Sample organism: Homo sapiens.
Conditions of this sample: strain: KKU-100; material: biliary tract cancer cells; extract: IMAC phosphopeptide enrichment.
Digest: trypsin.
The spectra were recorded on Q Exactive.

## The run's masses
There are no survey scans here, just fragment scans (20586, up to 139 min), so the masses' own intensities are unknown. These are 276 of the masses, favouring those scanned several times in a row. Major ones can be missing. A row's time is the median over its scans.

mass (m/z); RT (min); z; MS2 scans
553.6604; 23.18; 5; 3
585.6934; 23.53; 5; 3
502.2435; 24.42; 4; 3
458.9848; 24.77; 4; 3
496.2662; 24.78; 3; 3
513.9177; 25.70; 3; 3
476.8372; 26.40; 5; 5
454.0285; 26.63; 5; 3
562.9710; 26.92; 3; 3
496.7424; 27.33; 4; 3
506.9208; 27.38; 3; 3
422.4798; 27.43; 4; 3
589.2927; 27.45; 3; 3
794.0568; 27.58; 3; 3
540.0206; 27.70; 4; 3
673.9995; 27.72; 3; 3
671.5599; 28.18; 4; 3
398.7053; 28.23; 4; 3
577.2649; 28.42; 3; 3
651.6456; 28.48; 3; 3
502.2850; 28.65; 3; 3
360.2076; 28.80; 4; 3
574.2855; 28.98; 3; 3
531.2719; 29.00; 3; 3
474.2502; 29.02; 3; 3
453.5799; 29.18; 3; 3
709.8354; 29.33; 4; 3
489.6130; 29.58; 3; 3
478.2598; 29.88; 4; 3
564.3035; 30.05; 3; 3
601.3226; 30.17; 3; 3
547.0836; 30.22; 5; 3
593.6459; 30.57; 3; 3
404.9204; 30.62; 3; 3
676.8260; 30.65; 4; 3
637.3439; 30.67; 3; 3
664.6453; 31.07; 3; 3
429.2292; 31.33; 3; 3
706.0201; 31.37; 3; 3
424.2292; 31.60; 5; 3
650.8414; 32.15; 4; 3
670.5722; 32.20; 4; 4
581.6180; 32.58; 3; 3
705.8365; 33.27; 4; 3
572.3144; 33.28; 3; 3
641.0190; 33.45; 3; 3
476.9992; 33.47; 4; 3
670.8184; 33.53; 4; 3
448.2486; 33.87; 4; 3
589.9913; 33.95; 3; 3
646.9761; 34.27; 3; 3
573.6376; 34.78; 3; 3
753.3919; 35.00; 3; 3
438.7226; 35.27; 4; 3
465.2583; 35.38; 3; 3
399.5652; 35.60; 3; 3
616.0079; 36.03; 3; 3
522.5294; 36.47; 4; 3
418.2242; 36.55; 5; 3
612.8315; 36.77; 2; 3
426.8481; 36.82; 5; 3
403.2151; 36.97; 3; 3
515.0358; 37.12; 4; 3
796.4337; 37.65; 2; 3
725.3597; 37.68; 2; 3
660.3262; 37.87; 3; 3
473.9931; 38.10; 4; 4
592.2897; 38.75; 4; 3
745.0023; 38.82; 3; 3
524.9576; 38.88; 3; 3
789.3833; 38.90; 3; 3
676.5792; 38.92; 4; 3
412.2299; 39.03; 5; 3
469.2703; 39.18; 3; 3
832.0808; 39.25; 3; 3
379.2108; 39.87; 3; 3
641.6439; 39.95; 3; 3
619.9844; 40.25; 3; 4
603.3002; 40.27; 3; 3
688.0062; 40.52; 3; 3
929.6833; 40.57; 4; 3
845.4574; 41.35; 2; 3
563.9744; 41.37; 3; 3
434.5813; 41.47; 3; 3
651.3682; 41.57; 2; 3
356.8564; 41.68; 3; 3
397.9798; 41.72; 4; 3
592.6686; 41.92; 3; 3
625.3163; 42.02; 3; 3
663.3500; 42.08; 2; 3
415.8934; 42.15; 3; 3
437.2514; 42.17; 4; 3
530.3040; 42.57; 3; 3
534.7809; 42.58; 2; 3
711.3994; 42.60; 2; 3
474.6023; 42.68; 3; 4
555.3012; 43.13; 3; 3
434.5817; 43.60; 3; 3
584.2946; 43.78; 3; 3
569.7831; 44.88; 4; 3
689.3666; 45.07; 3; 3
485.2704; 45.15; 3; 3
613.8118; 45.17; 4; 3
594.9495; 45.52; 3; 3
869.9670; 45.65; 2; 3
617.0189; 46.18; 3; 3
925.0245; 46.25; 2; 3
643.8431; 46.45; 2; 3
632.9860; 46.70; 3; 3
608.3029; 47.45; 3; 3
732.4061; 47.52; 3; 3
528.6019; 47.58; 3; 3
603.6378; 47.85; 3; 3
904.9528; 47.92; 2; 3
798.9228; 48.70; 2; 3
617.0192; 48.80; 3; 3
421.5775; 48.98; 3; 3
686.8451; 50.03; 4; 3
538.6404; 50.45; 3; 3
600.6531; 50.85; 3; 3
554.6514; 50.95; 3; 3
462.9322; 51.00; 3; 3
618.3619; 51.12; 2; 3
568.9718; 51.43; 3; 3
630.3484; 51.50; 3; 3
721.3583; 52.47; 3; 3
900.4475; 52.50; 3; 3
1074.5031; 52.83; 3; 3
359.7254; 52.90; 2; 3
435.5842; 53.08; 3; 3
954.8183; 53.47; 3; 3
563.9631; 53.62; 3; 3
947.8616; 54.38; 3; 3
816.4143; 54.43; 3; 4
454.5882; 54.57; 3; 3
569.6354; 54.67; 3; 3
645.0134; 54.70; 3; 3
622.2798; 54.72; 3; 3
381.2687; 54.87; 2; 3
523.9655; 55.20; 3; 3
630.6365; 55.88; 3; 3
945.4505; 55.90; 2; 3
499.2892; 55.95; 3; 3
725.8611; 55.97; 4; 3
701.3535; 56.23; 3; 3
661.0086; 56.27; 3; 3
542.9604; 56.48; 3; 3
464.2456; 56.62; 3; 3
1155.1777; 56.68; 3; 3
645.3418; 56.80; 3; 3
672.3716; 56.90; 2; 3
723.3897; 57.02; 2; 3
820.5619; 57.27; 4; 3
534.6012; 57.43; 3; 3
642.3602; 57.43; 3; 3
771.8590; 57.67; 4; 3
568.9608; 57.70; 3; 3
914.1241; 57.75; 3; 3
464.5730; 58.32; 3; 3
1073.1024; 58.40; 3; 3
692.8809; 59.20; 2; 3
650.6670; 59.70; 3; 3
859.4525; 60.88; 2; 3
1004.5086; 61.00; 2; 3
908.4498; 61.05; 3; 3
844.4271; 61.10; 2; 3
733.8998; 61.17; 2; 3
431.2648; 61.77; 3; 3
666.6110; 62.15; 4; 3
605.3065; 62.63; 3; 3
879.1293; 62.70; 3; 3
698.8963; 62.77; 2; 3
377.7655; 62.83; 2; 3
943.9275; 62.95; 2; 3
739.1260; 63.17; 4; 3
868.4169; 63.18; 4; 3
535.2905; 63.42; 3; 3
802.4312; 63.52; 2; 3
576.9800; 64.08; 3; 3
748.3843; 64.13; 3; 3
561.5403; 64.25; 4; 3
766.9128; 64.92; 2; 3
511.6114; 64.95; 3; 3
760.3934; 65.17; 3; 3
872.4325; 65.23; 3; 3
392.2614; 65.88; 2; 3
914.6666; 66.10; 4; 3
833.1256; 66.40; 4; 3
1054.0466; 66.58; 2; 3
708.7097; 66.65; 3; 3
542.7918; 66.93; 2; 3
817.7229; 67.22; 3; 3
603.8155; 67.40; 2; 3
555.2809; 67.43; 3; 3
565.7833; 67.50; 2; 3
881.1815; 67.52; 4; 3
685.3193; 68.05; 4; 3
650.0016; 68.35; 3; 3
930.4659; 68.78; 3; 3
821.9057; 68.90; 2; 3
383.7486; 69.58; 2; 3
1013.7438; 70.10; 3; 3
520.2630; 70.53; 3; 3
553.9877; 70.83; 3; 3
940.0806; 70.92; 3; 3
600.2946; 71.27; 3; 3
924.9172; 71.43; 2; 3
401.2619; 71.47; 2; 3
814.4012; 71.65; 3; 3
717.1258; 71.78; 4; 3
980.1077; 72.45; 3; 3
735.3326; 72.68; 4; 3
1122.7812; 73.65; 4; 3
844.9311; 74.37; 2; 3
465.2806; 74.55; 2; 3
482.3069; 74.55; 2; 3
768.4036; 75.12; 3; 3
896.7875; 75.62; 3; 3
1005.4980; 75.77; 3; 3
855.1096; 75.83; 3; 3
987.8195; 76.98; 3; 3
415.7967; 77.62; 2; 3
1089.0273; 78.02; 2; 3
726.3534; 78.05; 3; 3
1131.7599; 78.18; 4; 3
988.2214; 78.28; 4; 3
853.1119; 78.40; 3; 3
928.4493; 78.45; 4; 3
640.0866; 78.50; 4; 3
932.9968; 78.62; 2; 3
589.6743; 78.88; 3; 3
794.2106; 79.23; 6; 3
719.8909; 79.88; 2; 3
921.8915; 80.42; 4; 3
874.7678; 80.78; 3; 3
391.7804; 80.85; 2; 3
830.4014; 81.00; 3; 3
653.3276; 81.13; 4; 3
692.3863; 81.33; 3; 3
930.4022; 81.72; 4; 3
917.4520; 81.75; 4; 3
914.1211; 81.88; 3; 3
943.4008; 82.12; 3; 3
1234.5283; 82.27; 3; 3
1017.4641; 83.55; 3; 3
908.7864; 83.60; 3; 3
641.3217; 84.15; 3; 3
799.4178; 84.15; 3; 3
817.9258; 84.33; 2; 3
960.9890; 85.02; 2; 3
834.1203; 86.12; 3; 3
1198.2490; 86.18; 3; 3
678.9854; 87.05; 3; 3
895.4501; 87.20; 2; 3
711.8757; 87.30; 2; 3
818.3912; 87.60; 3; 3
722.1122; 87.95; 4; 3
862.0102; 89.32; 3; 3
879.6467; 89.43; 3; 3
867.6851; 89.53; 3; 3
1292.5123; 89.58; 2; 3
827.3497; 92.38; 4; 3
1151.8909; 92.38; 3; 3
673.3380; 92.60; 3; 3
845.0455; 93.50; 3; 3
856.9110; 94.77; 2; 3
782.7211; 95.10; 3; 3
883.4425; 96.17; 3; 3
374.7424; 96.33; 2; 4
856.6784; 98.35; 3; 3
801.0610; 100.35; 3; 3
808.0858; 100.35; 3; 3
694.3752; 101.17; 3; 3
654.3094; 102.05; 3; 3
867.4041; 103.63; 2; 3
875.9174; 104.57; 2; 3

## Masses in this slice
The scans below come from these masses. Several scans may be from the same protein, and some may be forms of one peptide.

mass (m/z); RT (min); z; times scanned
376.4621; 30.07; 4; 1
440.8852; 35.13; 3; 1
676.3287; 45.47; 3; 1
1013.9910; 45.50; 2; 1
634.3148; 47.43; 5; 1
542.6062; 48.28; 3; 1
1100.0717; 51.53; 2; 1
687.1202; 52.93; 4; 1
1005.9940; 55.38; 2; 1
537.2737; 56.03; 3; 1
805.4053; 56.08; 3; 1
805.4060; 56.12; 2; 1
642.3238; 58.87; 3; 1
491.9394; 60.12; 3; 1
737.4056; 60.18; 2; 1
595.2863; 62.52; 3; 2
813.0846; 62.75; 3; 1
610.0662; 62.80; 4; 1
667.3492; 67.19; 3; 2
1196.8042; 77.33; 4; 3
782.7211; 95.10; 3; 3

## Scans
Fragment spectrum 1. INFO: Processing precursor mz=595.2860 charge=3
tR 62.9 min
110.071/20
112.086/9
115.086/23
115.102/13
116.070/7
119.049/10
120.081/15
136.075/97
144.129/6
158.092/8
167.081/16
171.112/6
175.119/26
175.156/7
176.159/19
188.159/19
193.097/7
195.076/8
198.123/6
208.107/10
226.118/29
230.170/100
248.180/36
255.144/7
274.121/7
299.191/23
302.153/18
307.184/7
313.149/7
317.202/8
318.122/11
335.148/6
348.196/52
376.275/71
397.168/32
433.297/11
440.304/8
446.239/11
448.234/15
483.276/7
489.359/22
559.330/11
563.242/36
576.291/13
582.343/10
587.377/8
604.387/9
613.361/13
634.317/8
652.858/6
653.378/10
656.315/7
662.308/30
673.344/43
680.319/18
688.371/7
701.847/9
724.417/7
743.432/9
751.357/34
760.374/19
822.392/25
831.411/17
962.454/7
Matched peaks:
mz,ion
175.119,y(1)
335.148,y(2)
448.234,y(3)
576.291,y(4)
673.344,y(5)
760.374,y(6)
831.411,y(7)
962.454,y(8)
397.168,b(1)
680.319,b(4)
751.357,b(5)
822.392,b(6)
158.092,y(1)-NH3
318.122,y(2)-NH3
656.315,y(5)-NH3
483.276,b(3)-H3PO4
563.242,b(3)-H2O
582.343,b(4)-H3PO4
662.308,b(4)-H2O
653.378,b(5)-H3PO4
724.417,b(6)-H3PO4
274.121,internal AAM
313.149,internal SPQ
112.086,imm R-NH3
230.170,whole tag
Suggested sequence: (+229.16)-S(+79.97)PSVAAMASPQLC(+57.02)R
ID confidence: very strong
Source protein: Isoform 2 of 3-mercaptopyruvate sulfurtransferase (MPST, P25325-2)

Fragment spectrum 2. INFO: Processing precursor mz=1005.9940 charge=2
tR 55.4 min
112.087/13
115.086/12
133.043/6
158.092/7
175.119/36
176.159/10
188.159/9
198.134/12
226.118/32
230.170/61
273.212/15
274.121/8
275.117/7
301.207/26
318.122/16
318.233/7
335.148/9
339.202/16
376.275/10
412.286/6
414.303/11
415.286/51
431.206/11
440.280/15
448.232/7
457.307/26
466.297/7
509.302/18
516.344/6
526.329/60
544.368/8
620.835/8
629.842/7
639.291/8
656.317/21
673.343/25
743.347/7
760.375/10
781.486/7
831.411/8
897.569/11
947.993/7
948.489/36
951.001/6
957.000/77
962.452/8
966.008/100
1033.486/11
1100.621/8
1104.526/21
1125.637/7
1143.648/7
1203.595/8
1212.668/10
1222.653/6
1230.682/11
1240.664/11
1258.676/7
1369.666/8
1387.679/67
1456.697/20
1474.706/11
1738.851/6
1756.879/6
Compared with scan 1, this peptide measures about 227.14 Da heavier. Recurring here: that scan's y(1), y(2), y(3), y(5), y(6), y(7) and y(8).
Matched peaks:
mz,ion
175.119,y(1)
335.148,y(2)
448.232,y(3)
673.343,y(5)
760.375,y(6)
831.411,y(7)
962.452,y(8)
1033.486,y(9)
1104.526,y(10)
1203.595,y(11)
1387.679,y(13)
301.207,b(1)
457.307,b(2)
158.092,y(1)-NH3
318.122,y(2)-NH3
431.206,y(3)-NH3
656.317,y(5)-NH3
743.347,y(6)-NH3
1369.666,y(13)-H2O
1456.697,y(14)-H3PO4
440.280,b(2)-NH3
526.329,b(3)-H3PO4
1240.664,b(11)-H3PO4
620.835,b(11)-H3PO4(2+)
273.212,a(1)
957.000,parent-H3PO4(2+)
226.118,internal PQ
274.121,internal LC(+57.02)
339.202,internal PQL
112.087,imm R-NH3
133.043,imm C(cam)
230.170,whole tag
Suggested sequence: (+229.16)-ARS(+79.97)PSVAAMASPQLC(+57.02)R
ID confidence: very strong
Source protein: Isoform 2 of 3-mercaptopyruvate sulfurtransferase (MPST, P25325-2)

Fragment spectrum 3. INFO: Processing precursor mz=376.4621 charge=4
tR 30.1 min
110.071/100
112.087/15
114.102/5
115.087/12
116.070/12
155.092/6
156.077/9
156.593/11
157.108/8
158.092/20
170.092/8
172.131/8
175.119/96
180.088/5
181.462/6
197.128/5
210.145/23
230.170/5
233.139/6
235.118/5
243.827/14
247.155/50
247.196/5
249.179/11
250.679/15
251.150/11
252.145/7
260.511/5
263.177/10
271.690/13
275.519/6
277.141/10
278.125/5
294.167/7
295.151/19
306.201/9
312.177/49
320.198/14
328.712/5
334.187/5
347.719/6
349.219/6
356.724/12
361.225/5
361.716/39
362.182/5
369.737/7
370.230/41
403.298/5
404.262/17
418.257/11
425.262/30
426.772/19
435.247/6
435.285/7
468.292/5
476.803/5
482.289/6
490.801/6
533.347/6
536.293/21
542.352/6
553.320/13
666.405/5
Matched peaks:
mz,ion
175.119,y(1)
312.177,y(2)
156.593,y(2)(2+)
425.262,y(3)
553.320,y(4)
666.405,y(5)
271.690,b(2)(2+)
181.462,b(2)(3+)
328.712,b(3)(2+)
157.108,y(1)-H2O
158.092,y(1)-NH3
294.167,y(2)-H2O
295.151,y(2)-NH3
536.293,y(4)-NH3
263.177,b(2)-NH3(2+)
320.198,b(3)-NH3(2+)
370.230,b(4)-H3PO4(2+)
426.772,b(5)-H3PO4(2+)
490.801,b(6)-H3PO4(2+)
251.150,internal LH
110.071,imm H
112.087,imm R-NH3
230.170,whole tag
Suggested sequence: (+229.16)-RRNT(+79.97)LQLHR
ID confidence: very strong
Source protein: Large ribosomal subunit protein eL15 (RPL15, P61313)

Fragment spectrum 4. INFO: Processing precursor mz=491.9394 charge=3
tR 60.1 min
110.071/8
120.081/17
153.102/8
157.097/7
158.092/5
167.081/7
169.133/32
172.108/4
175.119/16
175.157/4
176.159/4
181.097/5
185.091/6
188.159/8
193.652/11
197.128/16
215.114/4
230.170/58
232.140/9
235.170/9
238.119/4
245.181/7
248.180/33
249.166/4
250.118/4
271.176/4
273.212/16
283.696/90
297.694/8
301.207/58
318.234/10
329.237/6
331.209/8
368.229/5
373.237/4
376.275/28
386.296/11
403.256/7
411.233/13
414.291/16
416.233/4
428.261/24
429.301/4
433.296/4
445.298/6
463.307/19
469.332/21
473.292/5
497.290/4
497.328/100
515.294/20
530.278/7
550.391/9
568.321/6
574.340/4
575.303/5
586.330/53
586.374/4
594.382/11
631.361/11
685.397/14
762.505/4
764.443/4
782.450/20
Matched peaks:
mz,ion
175.119,y(1)
232.140,y(2)
331.209,y(3)
428.261,y(4)
515.294,y(5)
586.330,y(6)
685.397,y(7)
782.450,y(8)
301.207,b(1)
414.291,b(2)
158.092,y(1)-NH3
215.114,y(2)-NH3
411.233,y(4)-NH3
568.321,y(6)-H2O
764.443,y(8)-H2O
497.328,b(3)-H3PO4
594.382,b(4)-H3PO4
273.212,a(1)
386.296,a(2)
157.097,internal VG
167.081,internal SP-H2O
169.133,internal PV-CO
185.091,internal SP
197.128,internal PV
230.170,whole tag
Suggested sequence: (+229.16)-AIT(+79.97)PPVASPVGR
ID confidence: very strong
Source protein: Trafficking protein particle complex subunit 14 (TRAPPC14, Q8WVR3)

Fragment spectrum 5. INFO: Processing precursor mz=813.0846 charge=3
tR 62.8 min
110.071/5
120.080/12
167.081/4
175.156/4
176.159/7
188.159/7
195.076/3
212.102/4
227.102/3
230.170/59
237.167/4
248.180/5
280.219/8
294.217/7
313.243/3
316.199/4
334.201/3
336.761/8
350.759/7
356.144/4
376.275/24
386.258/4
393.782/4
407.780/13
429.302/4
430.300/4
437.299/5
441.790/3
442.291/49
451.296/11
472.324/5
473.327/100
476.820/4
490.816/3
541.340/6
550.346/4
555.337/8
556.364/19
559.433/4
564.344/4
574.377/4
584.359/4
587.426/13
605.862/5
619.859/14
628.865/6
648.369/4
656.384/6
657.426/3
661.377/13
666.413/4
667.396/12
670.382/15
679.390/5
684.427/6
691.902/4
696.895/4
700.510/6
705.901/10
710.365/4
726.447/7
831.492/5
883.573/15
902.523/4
Matched peaks:
mz,ion
376.275,y(1)
473.327,y(2)
237.167,y(2)(2+)
587.426,b(1)
294.217,b(1)(2+)
700.510,b(2)
350.759,b(2)(2+)
407.780,b(3)(2+)
556.364,y(3)-H3PO4
684.427,y(4)-H3PO4
831.492,y(5)-H3PO4
902.523,y(6)-H3PO4
883.573,b(4)-H3PO4
442.291,b(4)-H3PO4(2+)
490.816,b(5)-H3PO4(2+)
555.337,b(6)-H3PO4(2+)
619.859,b(7)-H3PO4(2+)
670.382,b(8)-H3PO4(2+)
710.365,b(8)-H2O(2+)
705.901,b(9)-H3PO4(2+)
559.433,a(1)
227.102,internal PE
356.144,internal PEE
120.080,imm F
230.170,whole tag
Suggested sequence: (+229.16)-K(+229.16)LNS(+79.97)PEETAFQT(+79.97)PK(+229.16)
ID confidence: very strong
Source protein: Nucleoporin NDC1 (NDC1, Q9BTX1)

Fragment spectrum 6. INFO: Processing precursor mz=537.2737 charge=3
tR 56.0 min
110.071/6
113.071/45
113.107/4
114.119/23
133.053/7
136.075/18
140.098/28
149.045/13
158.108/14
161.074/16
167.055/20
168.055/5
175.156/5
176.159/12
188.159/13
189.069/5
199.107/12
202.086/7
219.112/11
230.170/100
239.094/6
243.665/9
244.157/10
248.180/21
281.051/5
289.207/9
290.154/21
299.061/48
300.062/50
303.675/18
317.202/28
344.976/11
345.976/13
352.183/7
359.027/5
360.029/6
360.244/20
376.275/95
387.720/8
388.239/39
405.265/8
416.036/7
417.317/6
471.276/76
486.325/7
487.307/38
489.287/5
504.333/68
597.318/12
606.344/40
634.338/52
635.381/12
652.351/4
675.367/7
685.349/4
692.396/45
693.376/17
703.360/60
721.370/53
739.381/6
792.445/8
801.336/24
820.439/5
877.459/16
Matched peaks:
mz,ion
376.275,y(1)
504.333,y(2)
692.396,y(4)
317.202,b(1)
388.239,b(2)
489.287,b(3)
652.351,b(4)
486.325,y(2)-H2O
487.307,y(2)-NH3
244.157,y(2)-NH3(2+)
675.367,y(4)-NH3
387.720,y(5)-NH3(2+)
471.276,b(3)-H2O
634.338,b(4)-H2O
721.370,b(5)-H3PO4
801.336,b(5)-H2O
820.439,b(6)-H3PO4
877.459,b(7)-H3PO4
289.207,a(1)
360.244,a(2)
161.074,internal GM-CO
189.069,internal GM
136.075,imm Y
230.170,whole tag
Suggested sequence: (+229.16)-SATYS(+79.97)VGMQK(+229.16)
ID confidence: moderate
Other possibilities: (+229.16)-SAT(+79.97)YSVGMQK(+229.16) (very weak)
Source protein: Putative rhophilin-2-like protein RHPN2P1 (RHPN2P1, A8MT19) (or a close relative)

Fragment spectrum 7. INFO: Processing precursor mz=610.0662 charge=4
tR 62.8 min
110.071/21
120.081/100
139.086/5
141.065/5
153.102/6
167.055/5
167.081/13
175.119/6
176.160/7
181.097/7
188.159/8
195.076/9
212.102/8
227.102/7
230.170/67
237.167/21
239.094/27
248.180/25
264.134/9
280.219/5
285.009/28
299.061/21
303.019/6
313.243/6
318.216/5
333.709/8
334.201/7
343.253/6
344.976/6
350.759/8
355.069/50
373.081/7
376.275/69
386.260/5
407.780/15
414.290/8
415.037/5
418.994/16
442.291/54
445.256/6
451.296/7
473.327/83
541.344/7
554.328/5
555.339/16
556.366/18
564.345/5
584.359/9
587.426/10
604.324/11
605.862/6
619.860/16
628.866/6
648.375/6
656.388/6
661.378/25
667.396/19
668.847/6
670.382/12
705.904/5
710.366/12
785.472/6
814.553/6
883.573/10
The same neutral mass as scan 5, at another charge and at about the same time. Shared peaks include scan 5's b(1), b(2)(2+), b(3)(2+), y(1), y(2) and y(2)(2+).
Matched peaks:
mz,ion
376.275,y(1)
473.327,y(2)
237.167,y(2)(2+)
587.426,b(1)
350.759,b(2)(2+)
814.553,b(3)
407.780,b(3)(2+)
604.324,b(6)(2+)
668.847,b(7)(2+)
556.366,y(3)-H3PO4
883.573,b(4)-H3PO4
442.291,b(4)-H3PO4(2+)
555.339,b(6)-H3PO4(2+)
619.860,b(7)-H3PO4(2+)
670.382,b(8)-H3PO4(2+)
710.366,b(8)-H2O(2+)
705.904,b(9)-H3PO4(2+)
227.102,internal PE
120.081,imm F
230.170,whole tag
Suggested sequence: (+229.16)-K(+229.16)LNS(+79.97)PEETAFQT(+79.97)PK(+229.16)
ID confidence: very strong
Source protein: Nucleoporin NDC1 (NDC1, Q9BTX1)

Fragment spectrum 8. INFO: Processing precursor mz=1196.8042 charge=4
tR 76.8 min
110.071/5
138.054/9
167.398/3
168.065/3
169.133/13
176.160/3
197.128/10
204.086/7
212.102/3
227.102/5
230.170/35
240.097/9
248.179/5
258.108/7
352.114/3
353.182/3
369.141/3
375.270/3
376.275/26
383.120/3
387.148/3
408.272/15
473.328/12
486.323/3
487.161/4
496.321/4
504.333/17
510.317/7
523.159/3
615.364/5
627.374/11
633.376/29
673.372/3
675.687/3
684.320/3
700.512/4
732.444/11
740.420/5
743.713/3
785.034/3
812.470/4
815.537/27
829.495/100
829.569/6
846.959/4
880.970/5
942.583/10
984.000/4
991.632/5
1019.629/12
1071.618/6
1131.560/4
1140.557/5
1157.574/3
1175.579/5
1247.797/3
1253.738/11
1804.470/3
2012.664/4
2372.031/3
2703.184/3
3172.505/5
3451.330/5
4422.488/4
Matched peaks:
mz,ion
376.275,y(1)
504.333,y(2)
633.376,y(3)
732.444,y(4)
829.495,y(5)
942.583,y(6)
1071.618,y(7)
700.512,b(2)
815.537,b(3)
408.272,b(3)(2+)
1019.629,b(5)
510.317,b(5)(2+)
1253.738,b(7)
627.374,b(7)(2+)
740.420,b(9)(2+)
486.323,y(2)-H2O
615.364,y(3)-H2O
812.470,y(5)-NH3
991.632,a(5)
169.133,internal PV-CO
197.128,internal PV
212.102,internal NP
227.102,internal PE
240.097,internal EQ-H2O
258.108,internal EQ
369.141,internal EQE-H2O
387.148,internal EQE
487.161,internal PDC(+57.02)N
110.071,imm H
230.170,whole tag
Suggested sequence: (+229.16)-LK(+229.16)N(+0.98)GFPHPEPDC(+57.02)NPS(+79.97)EAAS(+79.97)EESNSEIEQEIPVEQK(+229.16)
ID confidence: strong
Source protein: Nucleolar RNA helicase 2 (DDX21, Q9NR30)

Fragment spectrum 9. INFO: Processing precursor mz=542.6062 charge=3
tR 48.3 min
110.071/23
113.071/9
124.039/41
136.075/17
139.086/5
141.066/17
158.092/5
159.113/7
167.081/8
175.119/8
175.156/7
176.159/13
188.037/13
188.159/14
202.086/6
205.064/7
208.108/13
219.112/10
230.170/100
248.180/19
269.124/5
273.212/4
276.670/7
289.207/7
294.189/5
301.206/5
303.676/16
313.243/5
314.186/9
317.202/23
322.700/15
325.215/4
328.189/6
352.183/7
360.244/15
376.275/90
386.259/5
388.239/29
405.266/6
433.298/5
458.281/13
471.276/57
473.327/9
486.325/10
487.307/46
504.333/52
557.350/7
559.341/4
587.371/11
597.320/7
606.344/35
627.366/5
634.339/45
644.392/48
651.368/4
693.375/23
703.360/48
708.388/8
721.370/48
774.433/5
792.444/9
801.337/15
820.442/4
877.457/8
Matched peaks:
mz,ion
376.275,y(1)
504.333,y(2)
651.368,y(3)
708.388,y(4)
317.202,b(1)
388.239,b(2)
486.325,y(2)-H2O
487.307,y(2)-NH3
587.371,y(3)-CH4SO
644.392,y(4)-CH4SO
471.276,b(3)-H3PO4
634.339,b(4)-H3PO4
721.370,b(5)-H3PO4
801.337,b(5)-H2O
820.442,b(6)-H3PO4
877.457,b(7)-H3PO4
289.207,a(1)
360.244,a(2)
205.064,internal GM(+15.99)
136.075,imm Y
230.170,whole tag
Suggested sequence: (+229.16)-SAT(+79.97)YSVGM(+15.99)QK(+229.16)
ID confidence: very strong
Source protein: Putative rhophilin-2-like protein RHPN2P1 (RHPN2P1, A8MT19) (or a close relative)

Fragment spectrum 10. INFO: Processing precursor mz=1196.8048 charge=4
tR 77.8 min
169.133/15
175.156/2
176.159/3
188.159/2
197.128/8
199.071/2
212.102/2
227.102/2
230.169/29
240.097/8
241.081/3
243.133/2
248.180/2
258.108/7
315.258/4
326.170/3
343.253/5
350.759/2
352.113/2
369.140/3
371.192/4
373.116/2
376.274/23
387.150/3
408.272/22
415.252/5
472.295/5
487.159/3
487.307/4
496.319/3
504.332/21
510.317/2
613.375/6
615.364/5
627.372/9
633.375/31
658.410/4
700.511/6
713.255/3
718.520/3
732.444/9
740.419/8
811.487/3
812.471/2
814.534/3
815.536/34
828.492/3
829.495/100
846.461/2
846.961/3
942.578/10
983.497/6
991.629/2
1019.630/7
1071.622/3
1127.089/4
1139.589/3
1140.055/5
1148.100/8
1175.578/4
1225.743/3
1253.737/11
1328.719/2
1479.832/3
Same precursor as scan 8. A modification may sit on another residue here, which would move the fragments between the two sites. Shared peaks include that scan's b(9)(2+), y(1), y(2), y(3), y(4), y(5), y(6) and y(7).
Matched peaks:
mz,ion
376.274,y(1)
504.332,y(2)
633.375,y(3)
732.444,y(4)
829.495,y(5)
415.252,y(5)(2+)
942.578,y(6)
1071.622,y(7)
1328.719,y(9)
343.253,b(1)
700.511,b(2)
350.759,b(2)(2+)
815.536,b(3)
408.272,b(3)(2+)
1019.630,b(5)
510.317,b(5)(2+)
1253.737,b(7)
627.372,b(7)(2+)
1479.832,b(9)
740.419,b(9)(2+)
846.461,b(11)(2+)
983.497,b(13)(2+)
1140.055,b(16)(2+)
1175.578,b(17)(2+)
487.307,y(2)-NH3
615.364,y(3)-H2O
811.487,y(5)-H2O
812.471,y(5)-NH3
315.258,a(1)
991.629,a(5)
1225.743,a(7)
169.133,internal PV-CO
197.128,internal PV
212.102,internal NP
227.102,internal PE
240.097,internal EQ-H2O
243.133,internal EI
258.108,internal EQ
326.170,internal PVE
369.140,internal EQE-H2O
371.192,internal IEQ
373.116,internal PDC(+57.02)
387.150,internal EQE
487.159,internal PDC(+57.02)N
713.255,internal PEPDC(+57.02)N
230.169,whole tag
846.961,b(11)(2+) 13C
Suggested sequence: (+229.16)-LK(+229.16)N(+0.98)GFPHPEPDC(+57.02)NPSEAAS(+79.97)EES(+79.97)NSEIEQEIPVEQK(+229.16)
ID confidence: strong
Source protein: Nucleolar RNA helicase 2 (DDX21, Q9NR30)

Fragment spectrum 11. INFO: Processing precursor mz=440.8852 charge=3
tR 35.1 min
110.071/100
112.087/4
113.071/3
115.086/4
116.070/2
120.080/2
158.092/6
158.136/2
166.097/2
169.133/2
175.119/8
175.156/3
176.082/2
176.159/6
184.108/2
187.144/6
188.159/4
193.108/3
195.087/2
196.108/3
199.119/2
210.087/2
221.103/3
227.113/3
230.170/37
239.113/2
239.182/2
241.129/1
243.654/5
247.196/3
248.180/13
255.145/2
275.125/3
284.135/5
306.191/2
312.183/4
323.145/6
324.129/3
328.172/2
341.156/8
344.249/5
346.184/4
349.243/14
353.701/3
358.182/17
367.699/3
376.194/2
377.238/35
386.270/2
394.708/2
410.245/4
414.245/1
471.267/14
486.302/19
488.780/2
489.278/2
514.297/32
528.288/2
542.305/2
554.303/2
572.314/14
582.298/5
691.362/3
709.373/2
Matched peaks:
mz,ion
175.119,y(1)
376.194,y(4)
489.278,y(5)
377.238,b(1)
514.297,b(2)
158.092,y(1)-NH3
358.182,y(4)-H2O
471.267,y(5)-H2O
572.314,y(6)-H3PO4
709.373,y(7)-H3PO4
367.699,b(4)-H3PO4(2+)
349.243,a(1)
486.302,a(2)
275.125,internal HH
110.071,imm H
112.087,imm R-NH3
120.080,imm F
230.170,whole tag
Suggested sequence: (+229.16)-FHHT(+79.97)IGGSR
ID confidence: moderate
Other possibilities: (+229.16)-FHHTIGGS(+79.97)R (very weak)
Source protein: Large ribosomal subunit protein eL15 (RPL15, P61313)

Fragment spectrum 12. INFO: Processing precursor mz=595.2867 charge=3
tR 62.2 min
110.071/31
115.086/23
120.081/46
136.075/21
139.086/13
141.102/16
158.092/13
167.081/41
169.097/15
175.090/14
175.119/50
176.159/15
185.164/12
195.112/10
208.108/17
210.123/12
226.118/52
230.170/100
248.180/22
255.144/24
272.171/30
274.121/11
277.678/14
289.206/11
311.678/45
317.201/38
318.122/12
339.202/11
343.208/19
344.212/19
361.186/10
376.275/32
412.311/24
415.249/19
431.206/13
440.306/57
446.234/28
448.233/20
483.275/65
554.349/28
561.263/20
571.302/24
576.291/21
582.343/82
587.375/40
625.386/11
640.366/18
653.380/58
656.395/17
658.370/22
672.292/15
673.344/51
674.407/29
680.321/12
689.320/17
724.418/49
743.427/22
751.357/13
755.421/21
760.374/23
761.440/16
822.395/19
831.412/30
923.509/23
Same precursor as scan 1. A modification may sit on another residue here, which would move the fragments between the two sites. Recurring here: scan 1's b(5), b(6), y(1), y(3), y(4), y(5), y(6) and y(7).
Matched peaks:
mz,ion
175.119,y(1)
448.233,y(3)
576.291,y(4)
673.344,y(5)
760.374,y(6)
831.412,y(7)
317.201,b(1)
680.321,b(4)
751.357,b(5)
822.395,b(6)
158.092,y(1)-NH3
318.122,y(2)-NH3
431.206,y(3)-NH3
483.275,b(3)-H3PO4
582.343,b(4)-H3PO4
653.380,b(5)-H3PO4
724.418,b(6)-H3PO4
289.206,a(1)
274.121,internal AAM
339.202,internal PQL
230.170,whole tag
Suggested sequence: (+229.16)-SPS(+79.97)VAAMASPQLC(+57.02)R
ID confidence: very strong
Source protein: Isoform 2 of 3-mercaptopyruvate sulfurtransferase (MPST, P25325-2)

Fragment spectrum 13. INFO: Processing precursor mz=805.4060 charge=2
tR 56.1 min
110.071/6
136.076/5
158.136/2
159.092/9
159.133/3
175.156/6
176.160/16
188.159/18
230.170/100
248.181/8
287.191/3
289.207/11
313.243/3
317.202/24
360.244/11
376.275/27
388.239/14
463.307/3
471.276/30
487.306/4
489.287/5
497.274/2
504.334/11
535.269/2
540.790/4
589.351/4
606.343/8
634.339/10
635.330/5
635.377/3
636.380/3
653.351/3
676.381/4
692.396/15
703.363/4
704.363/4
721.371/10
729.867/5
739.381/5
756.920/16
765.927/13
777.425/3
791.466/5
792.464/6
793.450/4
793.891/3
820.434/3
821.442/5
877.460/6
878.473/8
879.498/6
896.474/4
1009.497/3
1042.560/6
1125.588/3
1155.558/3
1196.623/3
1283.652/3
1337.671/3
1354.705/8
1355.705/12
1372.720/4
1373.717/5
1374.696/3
Relative to scan 9, the neutral mass is about 16.00 Da lighter. Recurring here: scan 9's b(1), b(2), y(1) and y(2). Shifted by that mass: that scan's y(3) to 635.377, y(4) to 692.396.
Matched peaks:
mz,ion
376.275,y(1)
504.334,y(2)
635.377,y(3)
692.396,y(4)
791.466,y(5)
317.202,b(1)
388.239,b(2)
489.287,b(3)
487.306,y(2)-NH3
471.276,b(3)-H2O
634.339,b(4)-H2O
721.371,b(5)-H3PO4
820.434,b(6)-H3PO4
877.460,b(7)-H3PO4
289.207,a(1)
360.244,a(2)
136.076,imm Y
230.170,whole tag
Suggested sequence: (+229.16)-SATYS(+79.97)VGMQK(+229.16)
ID confidence: strong
Other possibilities: (+229.16)-SAT(+79.97)YSVGMQK(+229.16) (very weak)
Source protein: Putative rhophilin-2-like protein RHPN2P1 (RHPN2P1, A8MT19) (or a close relative)

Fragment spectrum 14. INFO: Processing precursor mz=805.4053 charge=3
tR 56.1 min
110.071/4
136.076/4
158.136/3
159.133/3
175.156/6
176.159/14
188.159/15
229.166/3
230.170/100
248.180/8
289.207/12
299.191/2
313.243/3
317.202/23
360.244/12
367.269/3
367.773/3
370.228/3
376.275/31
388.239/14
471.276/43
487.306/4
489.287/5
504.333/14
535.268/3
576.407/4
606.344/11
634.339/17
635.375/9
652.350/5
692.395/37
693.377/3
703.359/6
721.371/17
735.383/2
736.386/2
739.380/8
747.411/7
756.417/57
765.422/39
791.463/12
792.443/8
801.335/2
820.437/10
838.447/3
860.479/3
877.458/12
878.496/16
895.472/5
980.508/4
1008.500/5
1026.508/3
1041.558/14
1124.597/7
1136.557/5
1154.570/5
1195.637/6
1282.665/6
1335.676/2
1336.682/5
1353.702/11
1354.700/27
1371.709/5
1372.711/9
Against scan 13, this peptide measures about 804.40 Da heavier. Recurring here: that scan's b(1), b(2) and b(3).
Matched peaks:
mz,ion
317.202,b(1)
388.239,b(2)
489.287,b(3)
652.350,b(4)
739.380,b(5)
838.447,b(6)
895.472,b(7)
1026.508,b(8)
1154.570,b(9)
756.417,b(10)(2+)
370.228,b(2)-H2O
471.276,b(3)-H2O
634.339,b(4)-H2O
721.371,b(5)-H2O
820.437,b(6)-H2O
877.458,b(7)-H2O
1008.500,b(8)-H2O
1136.557,b(9)-H2O
747.411,b(10)-H2O(2+)
289.207,a(1)
360.244,a(2)
136.076,imm Y
230.170,whole tag
Suggested sequence: (+229.16)-SATYSVGMQK(+229.16)TYSM(+15.99)IC(+57.02)L
ID confidence: very strong
Source protein: Putative rhophilin-2-like protein RHPN2P1 (RHPN2P1, A8MT19) (or a close relative)

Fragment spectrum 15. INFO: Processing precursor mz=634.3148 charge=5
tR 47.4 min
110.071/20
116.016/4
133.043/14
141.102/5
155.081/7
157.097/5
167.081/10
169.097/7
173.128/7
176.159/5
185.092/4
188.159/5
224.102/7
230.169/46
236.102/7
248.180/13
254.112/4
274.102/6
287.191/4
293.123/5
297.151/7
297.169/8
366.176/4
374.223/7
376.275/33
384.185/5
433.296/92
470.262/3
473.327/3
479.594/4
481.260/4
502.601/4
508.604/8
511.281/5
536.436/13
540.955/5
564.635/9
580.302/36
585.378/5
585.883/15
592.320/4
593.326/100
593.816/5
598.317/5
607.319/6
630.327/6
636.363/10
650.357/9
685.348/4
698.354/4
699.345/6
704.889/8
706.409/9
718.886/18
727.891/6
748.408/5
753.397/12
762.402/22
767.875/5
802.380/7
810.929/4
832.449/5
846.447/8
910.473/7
Matched peaks:
mz,ion
376.275,y(1)
433.296,y(2)
593.326,y(3)
297.169,y(3)(2+)
706.409,y(4)
287.191,b(1)
374.223,b(2)
511.281,b(3)
699.345,b(10)(2+)
767.875,b(11)(2+)
580.302,b(4)-H3PO4
481.260,b(7)-H3PO4(2+)
593.816,b(9)-H3PO4(2+)
650.357,b(10)-H3PO4(2+)
718.886,b(11)-H3PO4(2+)
762.402,b(12)-H3PO4(2+)
802.380,b(12)-H2O(2+)
810.929,b(13)-H3PO4(2+)
846.447,b(14)-H3PO4(2+)
910.473,b(15)-H3PO4(2+)
141.102,internal PA-CO
155.081,internal GP
157.097,internal SP-CO
167.081,internal SP-H2O
169.097,internal PA
185.092,internal SP
274.102,internal SEG
384.185,internal SPAQ
110.071,imm H
133.043,imm C(cam)
230.169,whole tag
Suggested sequence: (+229.16)-GSHS(+79.97)PQRPQLHSPAQSEGPSSLC(+57.02)GK(+229.16)
ID confidence: very strong
Source protein: Zinc finger and BTB domain-containing protein 48 (ZBTB48, P10074)

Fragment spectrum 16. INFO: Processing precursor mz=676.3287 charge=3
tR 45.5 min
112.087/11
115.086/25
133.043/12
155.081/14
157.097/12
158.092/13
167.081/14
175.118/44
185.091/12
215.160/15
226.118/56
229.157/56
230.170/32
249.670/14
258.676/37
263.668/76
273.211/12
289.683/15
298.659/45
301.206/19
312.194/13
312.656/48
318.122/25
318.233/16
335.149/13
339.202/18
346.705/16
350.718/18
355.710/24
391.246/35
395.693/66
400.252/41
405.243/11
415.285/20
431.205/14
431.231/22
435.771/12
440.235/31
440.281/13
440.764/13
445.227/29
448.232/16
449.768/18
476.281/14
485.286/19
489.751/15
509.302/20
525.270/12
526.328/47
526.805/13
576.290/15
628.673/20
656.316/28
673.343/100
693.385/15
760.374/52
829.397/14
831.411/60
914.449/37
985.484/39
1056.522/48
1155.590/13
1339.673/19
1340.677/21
Compared with scan 2, the neutral mass is about 15.99 Da heavier. The peaks in common include that scan's b(1), y(1), y(2), y(3), y(5), y(6) and y(7).
Matched peaks:
mz,ion
175.118,y(1)
335.149,y(2)
448.232,y(3)
576.290,y(4)
673.343,y(5)
760.374,y(6)
831.411,y(7)
301.206,b(1)
229.157,b(2)(2+)
312.656,b(3)(2+)
489.751,b(7)(2+)
525.270,b(8)(2+)
158.092,y(1)-NH3
318.122,y(2)-NH3
431.205,y(3)-NH3
656.316,y(5)-NH3
914.449,y(8)-CH4SO
985.484,y(9)-CH4SO
1056.522,y(10)-CH4SO
1155.590,y(11)-CH4SO
1339.673,y(13)-CH4SO
440.281,b(2)-NH3
526.328,b(3)-H3PO4
263.668,b(3)-H3PO4(2+)
312.194,b(4)-H3PO4(2+)
355.710,b(5)-H3PO4(2+)
395.693,b(5)-H2O(2+)
405.243,b(6)-H3PO4(2+)
445.227,b(6)-H2O(2+)
440.764,b(7)-H3PO4(2+)
476.281,b(8)-H3PO4(2+)
273.211,a(1)
157.097,internal PS-CO
167.081,internal PS-H2O
185.091,internal PS
226.118,internal PQ
339.202,internal PQL
112.087,imm R-NH3
133.043,imm C(cam)
230.170,whole tag
1340.677,y(13)-CH4SO 13C
Suggested sequence: (+229.16)-ARS(+79.97)PSVAAM(+15.99)ASPQLC(+57.02)R
ID confidence: very strong
Source protein: Isoform 2 of 3-mercaptopyruvate sulfurtransferase (MPST, P25325-2)

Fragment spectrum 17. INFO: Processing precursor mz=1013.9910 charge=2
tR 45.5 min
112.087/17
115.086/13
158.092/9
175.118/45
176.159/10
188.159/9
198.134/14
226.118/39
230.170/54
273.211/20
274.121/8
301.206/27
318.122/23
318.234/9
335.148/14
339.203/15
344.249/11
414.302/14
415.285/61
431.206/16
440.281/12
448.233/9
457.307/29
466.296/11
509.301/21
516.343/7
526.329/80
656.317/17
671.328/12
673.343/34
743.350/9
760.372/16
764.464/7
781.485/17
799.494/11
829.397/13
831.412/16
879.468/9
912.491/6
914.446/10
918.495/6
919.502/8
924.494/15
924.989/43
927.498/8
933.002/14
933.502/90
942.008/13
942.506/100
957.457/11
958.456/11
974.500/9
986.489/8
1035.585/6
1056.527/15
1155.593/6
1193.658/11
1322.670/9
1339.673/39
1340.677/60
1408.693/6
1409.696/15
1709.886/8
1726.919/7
Same neutral mass as scan 16, in a different charge state and at about the same time. Recurring here: scan 16's b(1), y(1), y(2), y(3), y(5), y(6) and y(7).
Matched peaks:
mz,ion
175.118,y(1)
335.148,y(2)
448.233,y(3)
673.343,y(5)
760.372,y(6)
831.412,y(7)
301.206,b(1)
457.307,b(2)
158.092,y(1)-NH3
318.122,y(2)-NH3
431.206,y(3)-NH3
656.317,y(5)-NH3
743.350,y(6)-NH3
914.446,y(8)-CH4SO
1056.527,y(10)-CH4SO
1155.593,y(11)-CH4SO
1339.673,y(13)-CH4SO
440.281,b(2)-NH3
526.329,b(3)-H3PO4
273.211,a(1)
339.203,internal PQL
112.087,imm R-NH3
230.170,whole tag
1340.677,y(13)-CH4SO 13C
Suggested sequence: (+229.16)-ARS(+79.97)PSVAAM(+15.99)ASPQLC(+57.02)R
ID confidence: strong
Other possibilities: (+229.16)-ARSPS(+79.97)VAAM(+15.99)ASPQLC(+57.02)R (very weak)
Source protein: Isoform 2 of 3-mercaptopyruvate sulfurtransferase (MPST, P25325-2)

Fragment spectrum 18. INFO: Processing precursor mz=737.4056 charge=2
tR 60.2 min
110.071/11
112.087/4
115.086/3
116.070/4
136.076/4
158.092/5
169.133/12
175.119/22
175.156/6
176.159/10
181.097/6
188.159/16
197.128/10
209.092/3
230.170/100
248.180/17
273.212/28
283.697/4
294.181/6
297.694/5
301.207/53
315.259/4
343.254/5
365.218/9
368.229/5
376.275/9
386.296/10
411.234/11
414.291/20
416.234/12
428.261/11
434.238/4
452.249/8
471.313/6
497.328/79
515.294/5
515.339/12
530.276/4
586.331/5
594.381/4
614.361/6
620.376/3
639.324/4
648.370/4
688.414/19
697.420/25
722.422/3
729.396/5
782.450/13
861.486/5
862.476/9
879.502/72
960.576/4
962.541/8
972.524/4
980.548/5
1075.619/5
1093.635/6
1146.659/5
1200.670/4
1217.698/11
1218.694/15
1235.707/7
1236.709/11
The same neutral mass as scan 4, at another charge and at about the same time. The peaks in common include scan 4's b(1), b(2), y(1), y(4), y(5), y(6) and y(8).
Matched peaks:
mz,ion
175.119,y(1)
428.261,y(4)
515.294,y(5)
586.331,y(6)
782.450,y(8)
879.502,y(9)
301.207,b(1)
414.291,b(2)
158.092,y(1)-NH3
411.234,y(4)-NH3
861.486,y(9)-H2O
862.476,y(9)-NH3
962.541,y(10)-H3PO4
1075.619,y(11)-H3PO4
497.328,b(3)-H3PO4
594.381,b(4)-H3PO4
273.212,a(1)
386.296,a(2)
688.414,parent-H3PO4(2+)
169.133,internal PV-CO
197.128,internal PV
294.181,internal PPV
365.218,internal PPVA
452.249,internal PPVAS
112.087,imm R-NH3
230.170,whole tag
Suggested sequence: (+229.16)-AIT(+79.97)PPVASPVGR
ID confidence: very strong
Source protein: Trafficking protein particle complex subunit 14 (TRAPPC14, Q8WVR3)

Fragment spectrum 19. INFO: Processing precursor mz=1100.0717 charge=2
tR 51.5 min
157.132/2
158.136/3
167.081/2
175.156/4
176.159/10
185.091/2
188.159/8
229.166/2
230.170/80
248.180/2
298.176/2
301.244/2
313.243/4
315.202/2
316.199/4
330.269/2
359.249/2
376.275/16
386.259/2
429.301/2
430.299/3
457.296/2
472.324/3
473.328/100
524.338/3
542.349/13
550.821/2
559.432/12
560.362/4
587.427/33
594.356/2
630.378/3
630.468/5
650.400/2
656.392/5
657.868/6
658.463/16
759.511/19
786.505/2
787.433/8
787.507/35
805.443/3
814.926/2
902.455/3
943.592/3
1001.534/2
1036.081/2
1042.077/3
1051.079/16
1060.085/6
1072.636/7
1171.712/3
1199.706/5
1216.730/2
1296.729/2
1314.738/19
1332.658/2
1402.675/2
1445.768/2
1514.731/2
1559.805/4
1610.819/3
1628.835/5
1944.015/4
Matched peaks:
mz,ion
376.275,y(1)
473.328,y(2)
587.427,b(1)
658.463,b(2)
787.507,b(3)
550.821,b(6)(2+)
1199.706,b(7)
1314.738,b(8)
657.868,b(8)(2+)
1445.768,b(9)
1559.805,b(10)
359.249,y(1)-NH3
542.349,y(3)-H3PO4
656.392,y(4)-H3PO4
787.433,y(5)-H3PO4
902.455,y(6)-H3PO4
1001.534,y(7)-H3PO4
1514.731,y(12)-H3PO4
1296.729,b(8)-H2O
1628.835,b(11)-H3PO4
814.926,b(11)-H3PO4(2+)
559.432,a(1)
630.468,a(2)
759.511,a(3)
1171.712,a(7)
1051.079,parent-H3PO4(2+)
167.081,internal PS-H2O
185.091,internal PS
230.170,whole tag
Suggested sequence: (+229.16)-K(+229.16)AEPSEVDMNS(+79.97)PK(+229.16)
ID confidence: very strong
Source protein: Nucleolar RNA helicase 2 (DDX21, Q9NR30)

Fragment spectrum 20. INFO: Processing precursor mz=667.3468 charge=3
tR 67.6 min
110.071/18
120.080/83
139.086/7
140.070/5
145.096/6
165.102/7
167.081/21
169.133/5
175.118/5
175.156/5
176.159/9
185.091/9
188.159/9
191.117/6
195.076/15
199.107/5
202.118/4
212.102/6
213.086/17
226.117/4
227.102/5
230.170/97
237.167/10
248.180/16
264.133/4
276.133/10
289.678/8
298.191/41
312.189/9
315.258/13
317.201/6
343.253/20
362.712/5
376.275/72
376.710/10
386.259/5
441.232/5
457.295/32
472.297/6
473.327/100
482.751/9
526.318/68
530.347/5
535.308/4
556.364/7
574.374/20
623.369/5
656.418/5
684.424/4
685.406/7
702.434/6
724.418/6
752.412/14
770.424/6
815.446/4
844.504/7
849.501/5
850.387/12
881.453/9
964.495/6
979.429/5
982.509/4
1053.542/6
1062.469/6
Compared with scan 5, this peptide measures about 437.21 Da lighter. Shared peaks include that scan's y(1), y(2) and y(2)(2+).
Matched peaks:
mz,ion
376.275,y(1)
473.327,y(2)
237.167,y(2)(2+)
574.374,y(3)
702.434,y(4)
849.501,y(5)
343.253,b(1)
457.295,b(2)
850.387,b(5)
979.429,b(6)
556.364,y(3)-H2O
684.424,y(4)-H2O
685.406,y(4)-NH3
526.318,b(3)-H3PO4
623.369,b(4)-H3PO4
752.412,b(5)-H3PO4
881.453,b(6)-H3PO4
982.509,b(7)-H3PO4
1062.469,b(7)-H2O
1053.542,b(8)-H3PO4
315.258,a(1)
199.107,internal TP
227.102,internal PE
276.133,internal FQ
120.080,imm F
230.170,whole tag
Suggested sequence: (+229.16)-LNS(+79.97)PEETAFQTPK(+229.16)
ID confidence: strong
Source protein: Nucleoporin NDC1 (NDC1, Q9BTX1)

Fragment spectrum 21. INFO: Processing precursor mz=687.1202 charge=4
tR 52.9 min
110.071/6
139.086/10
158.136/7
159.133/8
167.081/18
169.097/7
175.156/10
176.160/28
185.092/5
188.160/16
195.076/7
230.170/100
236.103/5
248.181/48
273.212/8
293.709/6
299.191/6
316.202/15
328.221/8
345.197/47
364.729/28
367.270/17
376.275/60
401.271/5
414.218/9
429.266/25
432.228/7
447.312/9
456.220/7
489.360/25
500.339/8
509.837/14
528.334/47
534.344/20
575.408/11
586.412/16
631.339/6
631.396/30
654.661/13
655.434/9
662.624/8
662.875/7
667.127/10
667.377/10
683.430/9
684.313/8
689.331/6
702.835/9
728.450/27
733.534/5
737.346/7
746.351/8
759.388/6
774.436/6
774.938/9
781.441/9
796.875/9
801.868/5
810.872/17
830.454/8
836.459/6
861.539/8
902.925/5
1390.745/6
Matched peaks: none made
Suggested sequence: unknown

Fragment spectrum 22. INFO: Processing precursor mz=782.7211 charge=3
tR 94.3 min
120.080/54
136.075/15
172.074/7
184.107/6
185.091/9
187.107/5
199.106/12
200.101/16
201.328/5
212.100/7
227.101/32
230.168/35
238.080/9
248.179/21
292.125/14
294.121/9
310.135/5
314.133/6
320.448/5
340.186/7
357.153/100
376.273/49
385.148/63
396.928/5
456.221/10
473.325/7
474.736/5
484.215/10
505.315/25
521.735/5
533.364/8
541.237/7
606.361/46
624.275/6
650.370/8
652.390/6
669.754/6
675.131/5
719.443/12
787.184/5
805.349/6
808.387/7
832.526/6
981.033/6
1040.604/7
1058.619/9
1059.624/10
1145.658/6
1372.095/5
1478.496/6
Matched peaks: none made
Suggested sequence: no confident match

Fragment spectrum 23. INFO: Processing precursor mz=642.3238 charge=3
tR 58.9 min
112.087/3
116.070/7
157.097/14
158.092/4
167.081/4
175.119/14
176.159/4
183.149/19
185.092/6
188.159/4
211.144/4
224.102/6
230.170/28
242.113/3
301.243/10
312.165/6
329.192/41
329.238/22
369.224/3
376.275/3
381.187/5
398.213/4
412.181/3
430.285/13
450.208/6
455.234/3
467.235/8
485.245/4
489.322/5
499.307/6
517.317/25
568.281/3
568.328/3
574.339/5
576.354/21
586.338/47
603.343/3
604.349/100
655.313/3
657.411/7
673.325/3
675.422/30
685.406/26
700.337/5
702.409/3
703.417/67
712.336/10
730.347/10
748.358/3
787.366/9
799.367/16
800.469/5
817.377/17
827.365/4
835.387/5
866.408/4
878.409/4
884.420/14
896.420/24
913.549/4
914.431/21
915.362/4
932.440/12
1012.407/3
Matched peaks:
mz,ion
175.119,y(1)
329.192,y(3)
915.362,y(9)
1012.407,y(10)
329.238,b(1)
430.285,b(2)
517.317,b(3)
604.349,b(4)
703.417,b(5)
800.469,b(6)
913.549,b(7)
158.092,y(1)-NH3
312.165,y(3)-NH3
398.213,y(4)-H3PO4
485.245,y(5)-H3PO4
673.325,y(7)-H3PO4
730.347,y(8)-H3PO4
817.377,y(9)-H3PO4
914.431,y(10)-H3PO4
499.307,b(3)-H2O
586.338,b(4)-H2O
685.406,b(5)-H2O
301.243,a(1)
489.322,a(3)
576.354,a(4)
675.422,a(5)
157.097,internal PS-CO
167.081,internal PS-H2O
183.149,internal PL-CO
185.092,internal PS
211.144,internal PL
224.102,internal PSG-H2O
242.113,internal PSG
112.087,imm R-NH3
230.170,whole tag
Suggested sequence: (+229.16)-VTSSVPLPSGSTSS(+79.97)PGR
ID confidence: strong
Source protein: Sorting nexin-17 (SNX17, Q15036)

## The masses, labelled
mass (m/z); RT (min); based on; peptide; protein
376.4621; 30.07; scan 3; (+229.16)-RRNT(+79.97)LQLHR; RPL15
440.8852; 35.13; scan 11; (+229.16)-FHHT(+79.97)IGGSR (site uncertain); RPL15
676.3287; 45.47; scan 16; (+229.16)-ARS(+79.97)PSVAAM(+15.99)ASPQLC(+57.02)R; MPST
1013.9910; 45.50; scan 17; (+229.16)-ARS(+79.97)PSVAAM(+15.99)ASPQLC(+57.02)R (site uncertain); MPST
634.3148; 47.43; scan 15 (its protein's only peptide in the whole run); (+229.16)-GSHS(+79.97)PQRPQLHSPAQSEGPSSLC(+57.02)GK(+229.16); ZBTB48 (rests on one peptide)
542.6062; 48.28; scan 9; (+229.16)-SAT(+79.97)YSVGM(+15.99)QK(+229.16); RHPN2P1 (or a close relative)
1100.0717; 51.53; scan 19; (+229.16)-K(+229.16)AEPSEVDMNS(+79.97)PK(+229.16); DDX21
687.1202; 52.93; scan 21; no label; -
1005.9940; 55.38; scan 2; (+229.16)-ARS(+79.97)PSVAAMASPQLC(+57.02)R; MPST
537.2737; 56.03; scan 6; (+229.16)-SATYS(+79.97)VGMQK(+229.16) (site uncertain); RHPN2P1 (or a close relative)
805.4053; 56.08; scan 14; (+229.16)-SATYSVGMQK(+229.16)TYSM(+15.99)IC(+57.02)L; RHPN2P1 (or a close relative)
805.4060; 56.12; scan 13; (+229.16)-SATYS(+79.97)VGMQK(+229.16) (site uncertain); RHPN2P1 (or a close relative)
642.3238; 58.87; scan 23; (+229.16)-VTSSVPLPSGSTSS(+79.97)PGR; SNX17
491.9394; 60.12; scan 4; (+229.16)-AIT(+79.97)PPVASPVGR; TRAPPC14
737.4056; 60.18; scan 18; (+229.16)-AIT(+79.97)PPVASPVGR; TRAPPC14
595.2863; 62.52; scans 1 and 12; (+229.16)-SPS(+79.97)VAAMASPQLC(+57.02)R; MPST
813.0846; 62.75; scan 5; (+229.16)-K(+229.16)LNS(+79.97)PEETAFQT(+79.97)PK(+229.16); NDC1
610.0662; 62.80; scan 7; (+229.16)-K(+229.16)LNS(+79.97)PEETAFQT(+79.97)PK(+229.16); NDC1
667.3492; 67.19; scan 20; (+229.16)-LNS(+79.97)PEETAFQTPK(+229.16); NDC1
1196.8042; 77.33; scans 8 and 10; (+229.16)-LK(+229.16)N(+0.98)GFPHPEPDC(+57.02)NPSEAAS(+79.97)EES(+79.97)NSEIEQEIPVEQK(+229.16); DDX21
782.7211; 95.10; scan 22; no label; -

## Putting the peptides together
- Scans 1, 2, 12, 16 and 17: 2 peptides of Isoform 2 of 3-mercaptopyruvate sulfurtransferase (MPST, P25325-2). These scans cover residues 13-28 of its 317 residues.
- Scans 3 and 11: 2 peptides of Large ribosomal subunit protein eL15 (RPL15, P61313). These scans cover residues 180-188 and 194-202 of its 204 residues.
- Scans 5, 7 and 20: 2 peptides of Nucleoporin NDC1 (NDC1, Q9BTX1). These scans cover residues 403-416 of its 674 residues.
- Scans 6, 9, 13 and 14: 2 peptides of Putative rhophilin-2-like protein RHPN2P1 (RHPN2P1, A8MT19). These scans cover residues 501-517 of its 583 residues. Each could also come from a close relative.
- Scans 8, 10 and 19: 2 peptides of Nucleolar RNA helicase 2 (DDX21, Q9NR30). These scans cover residues 61-73 and 150-184 of its 783 residues.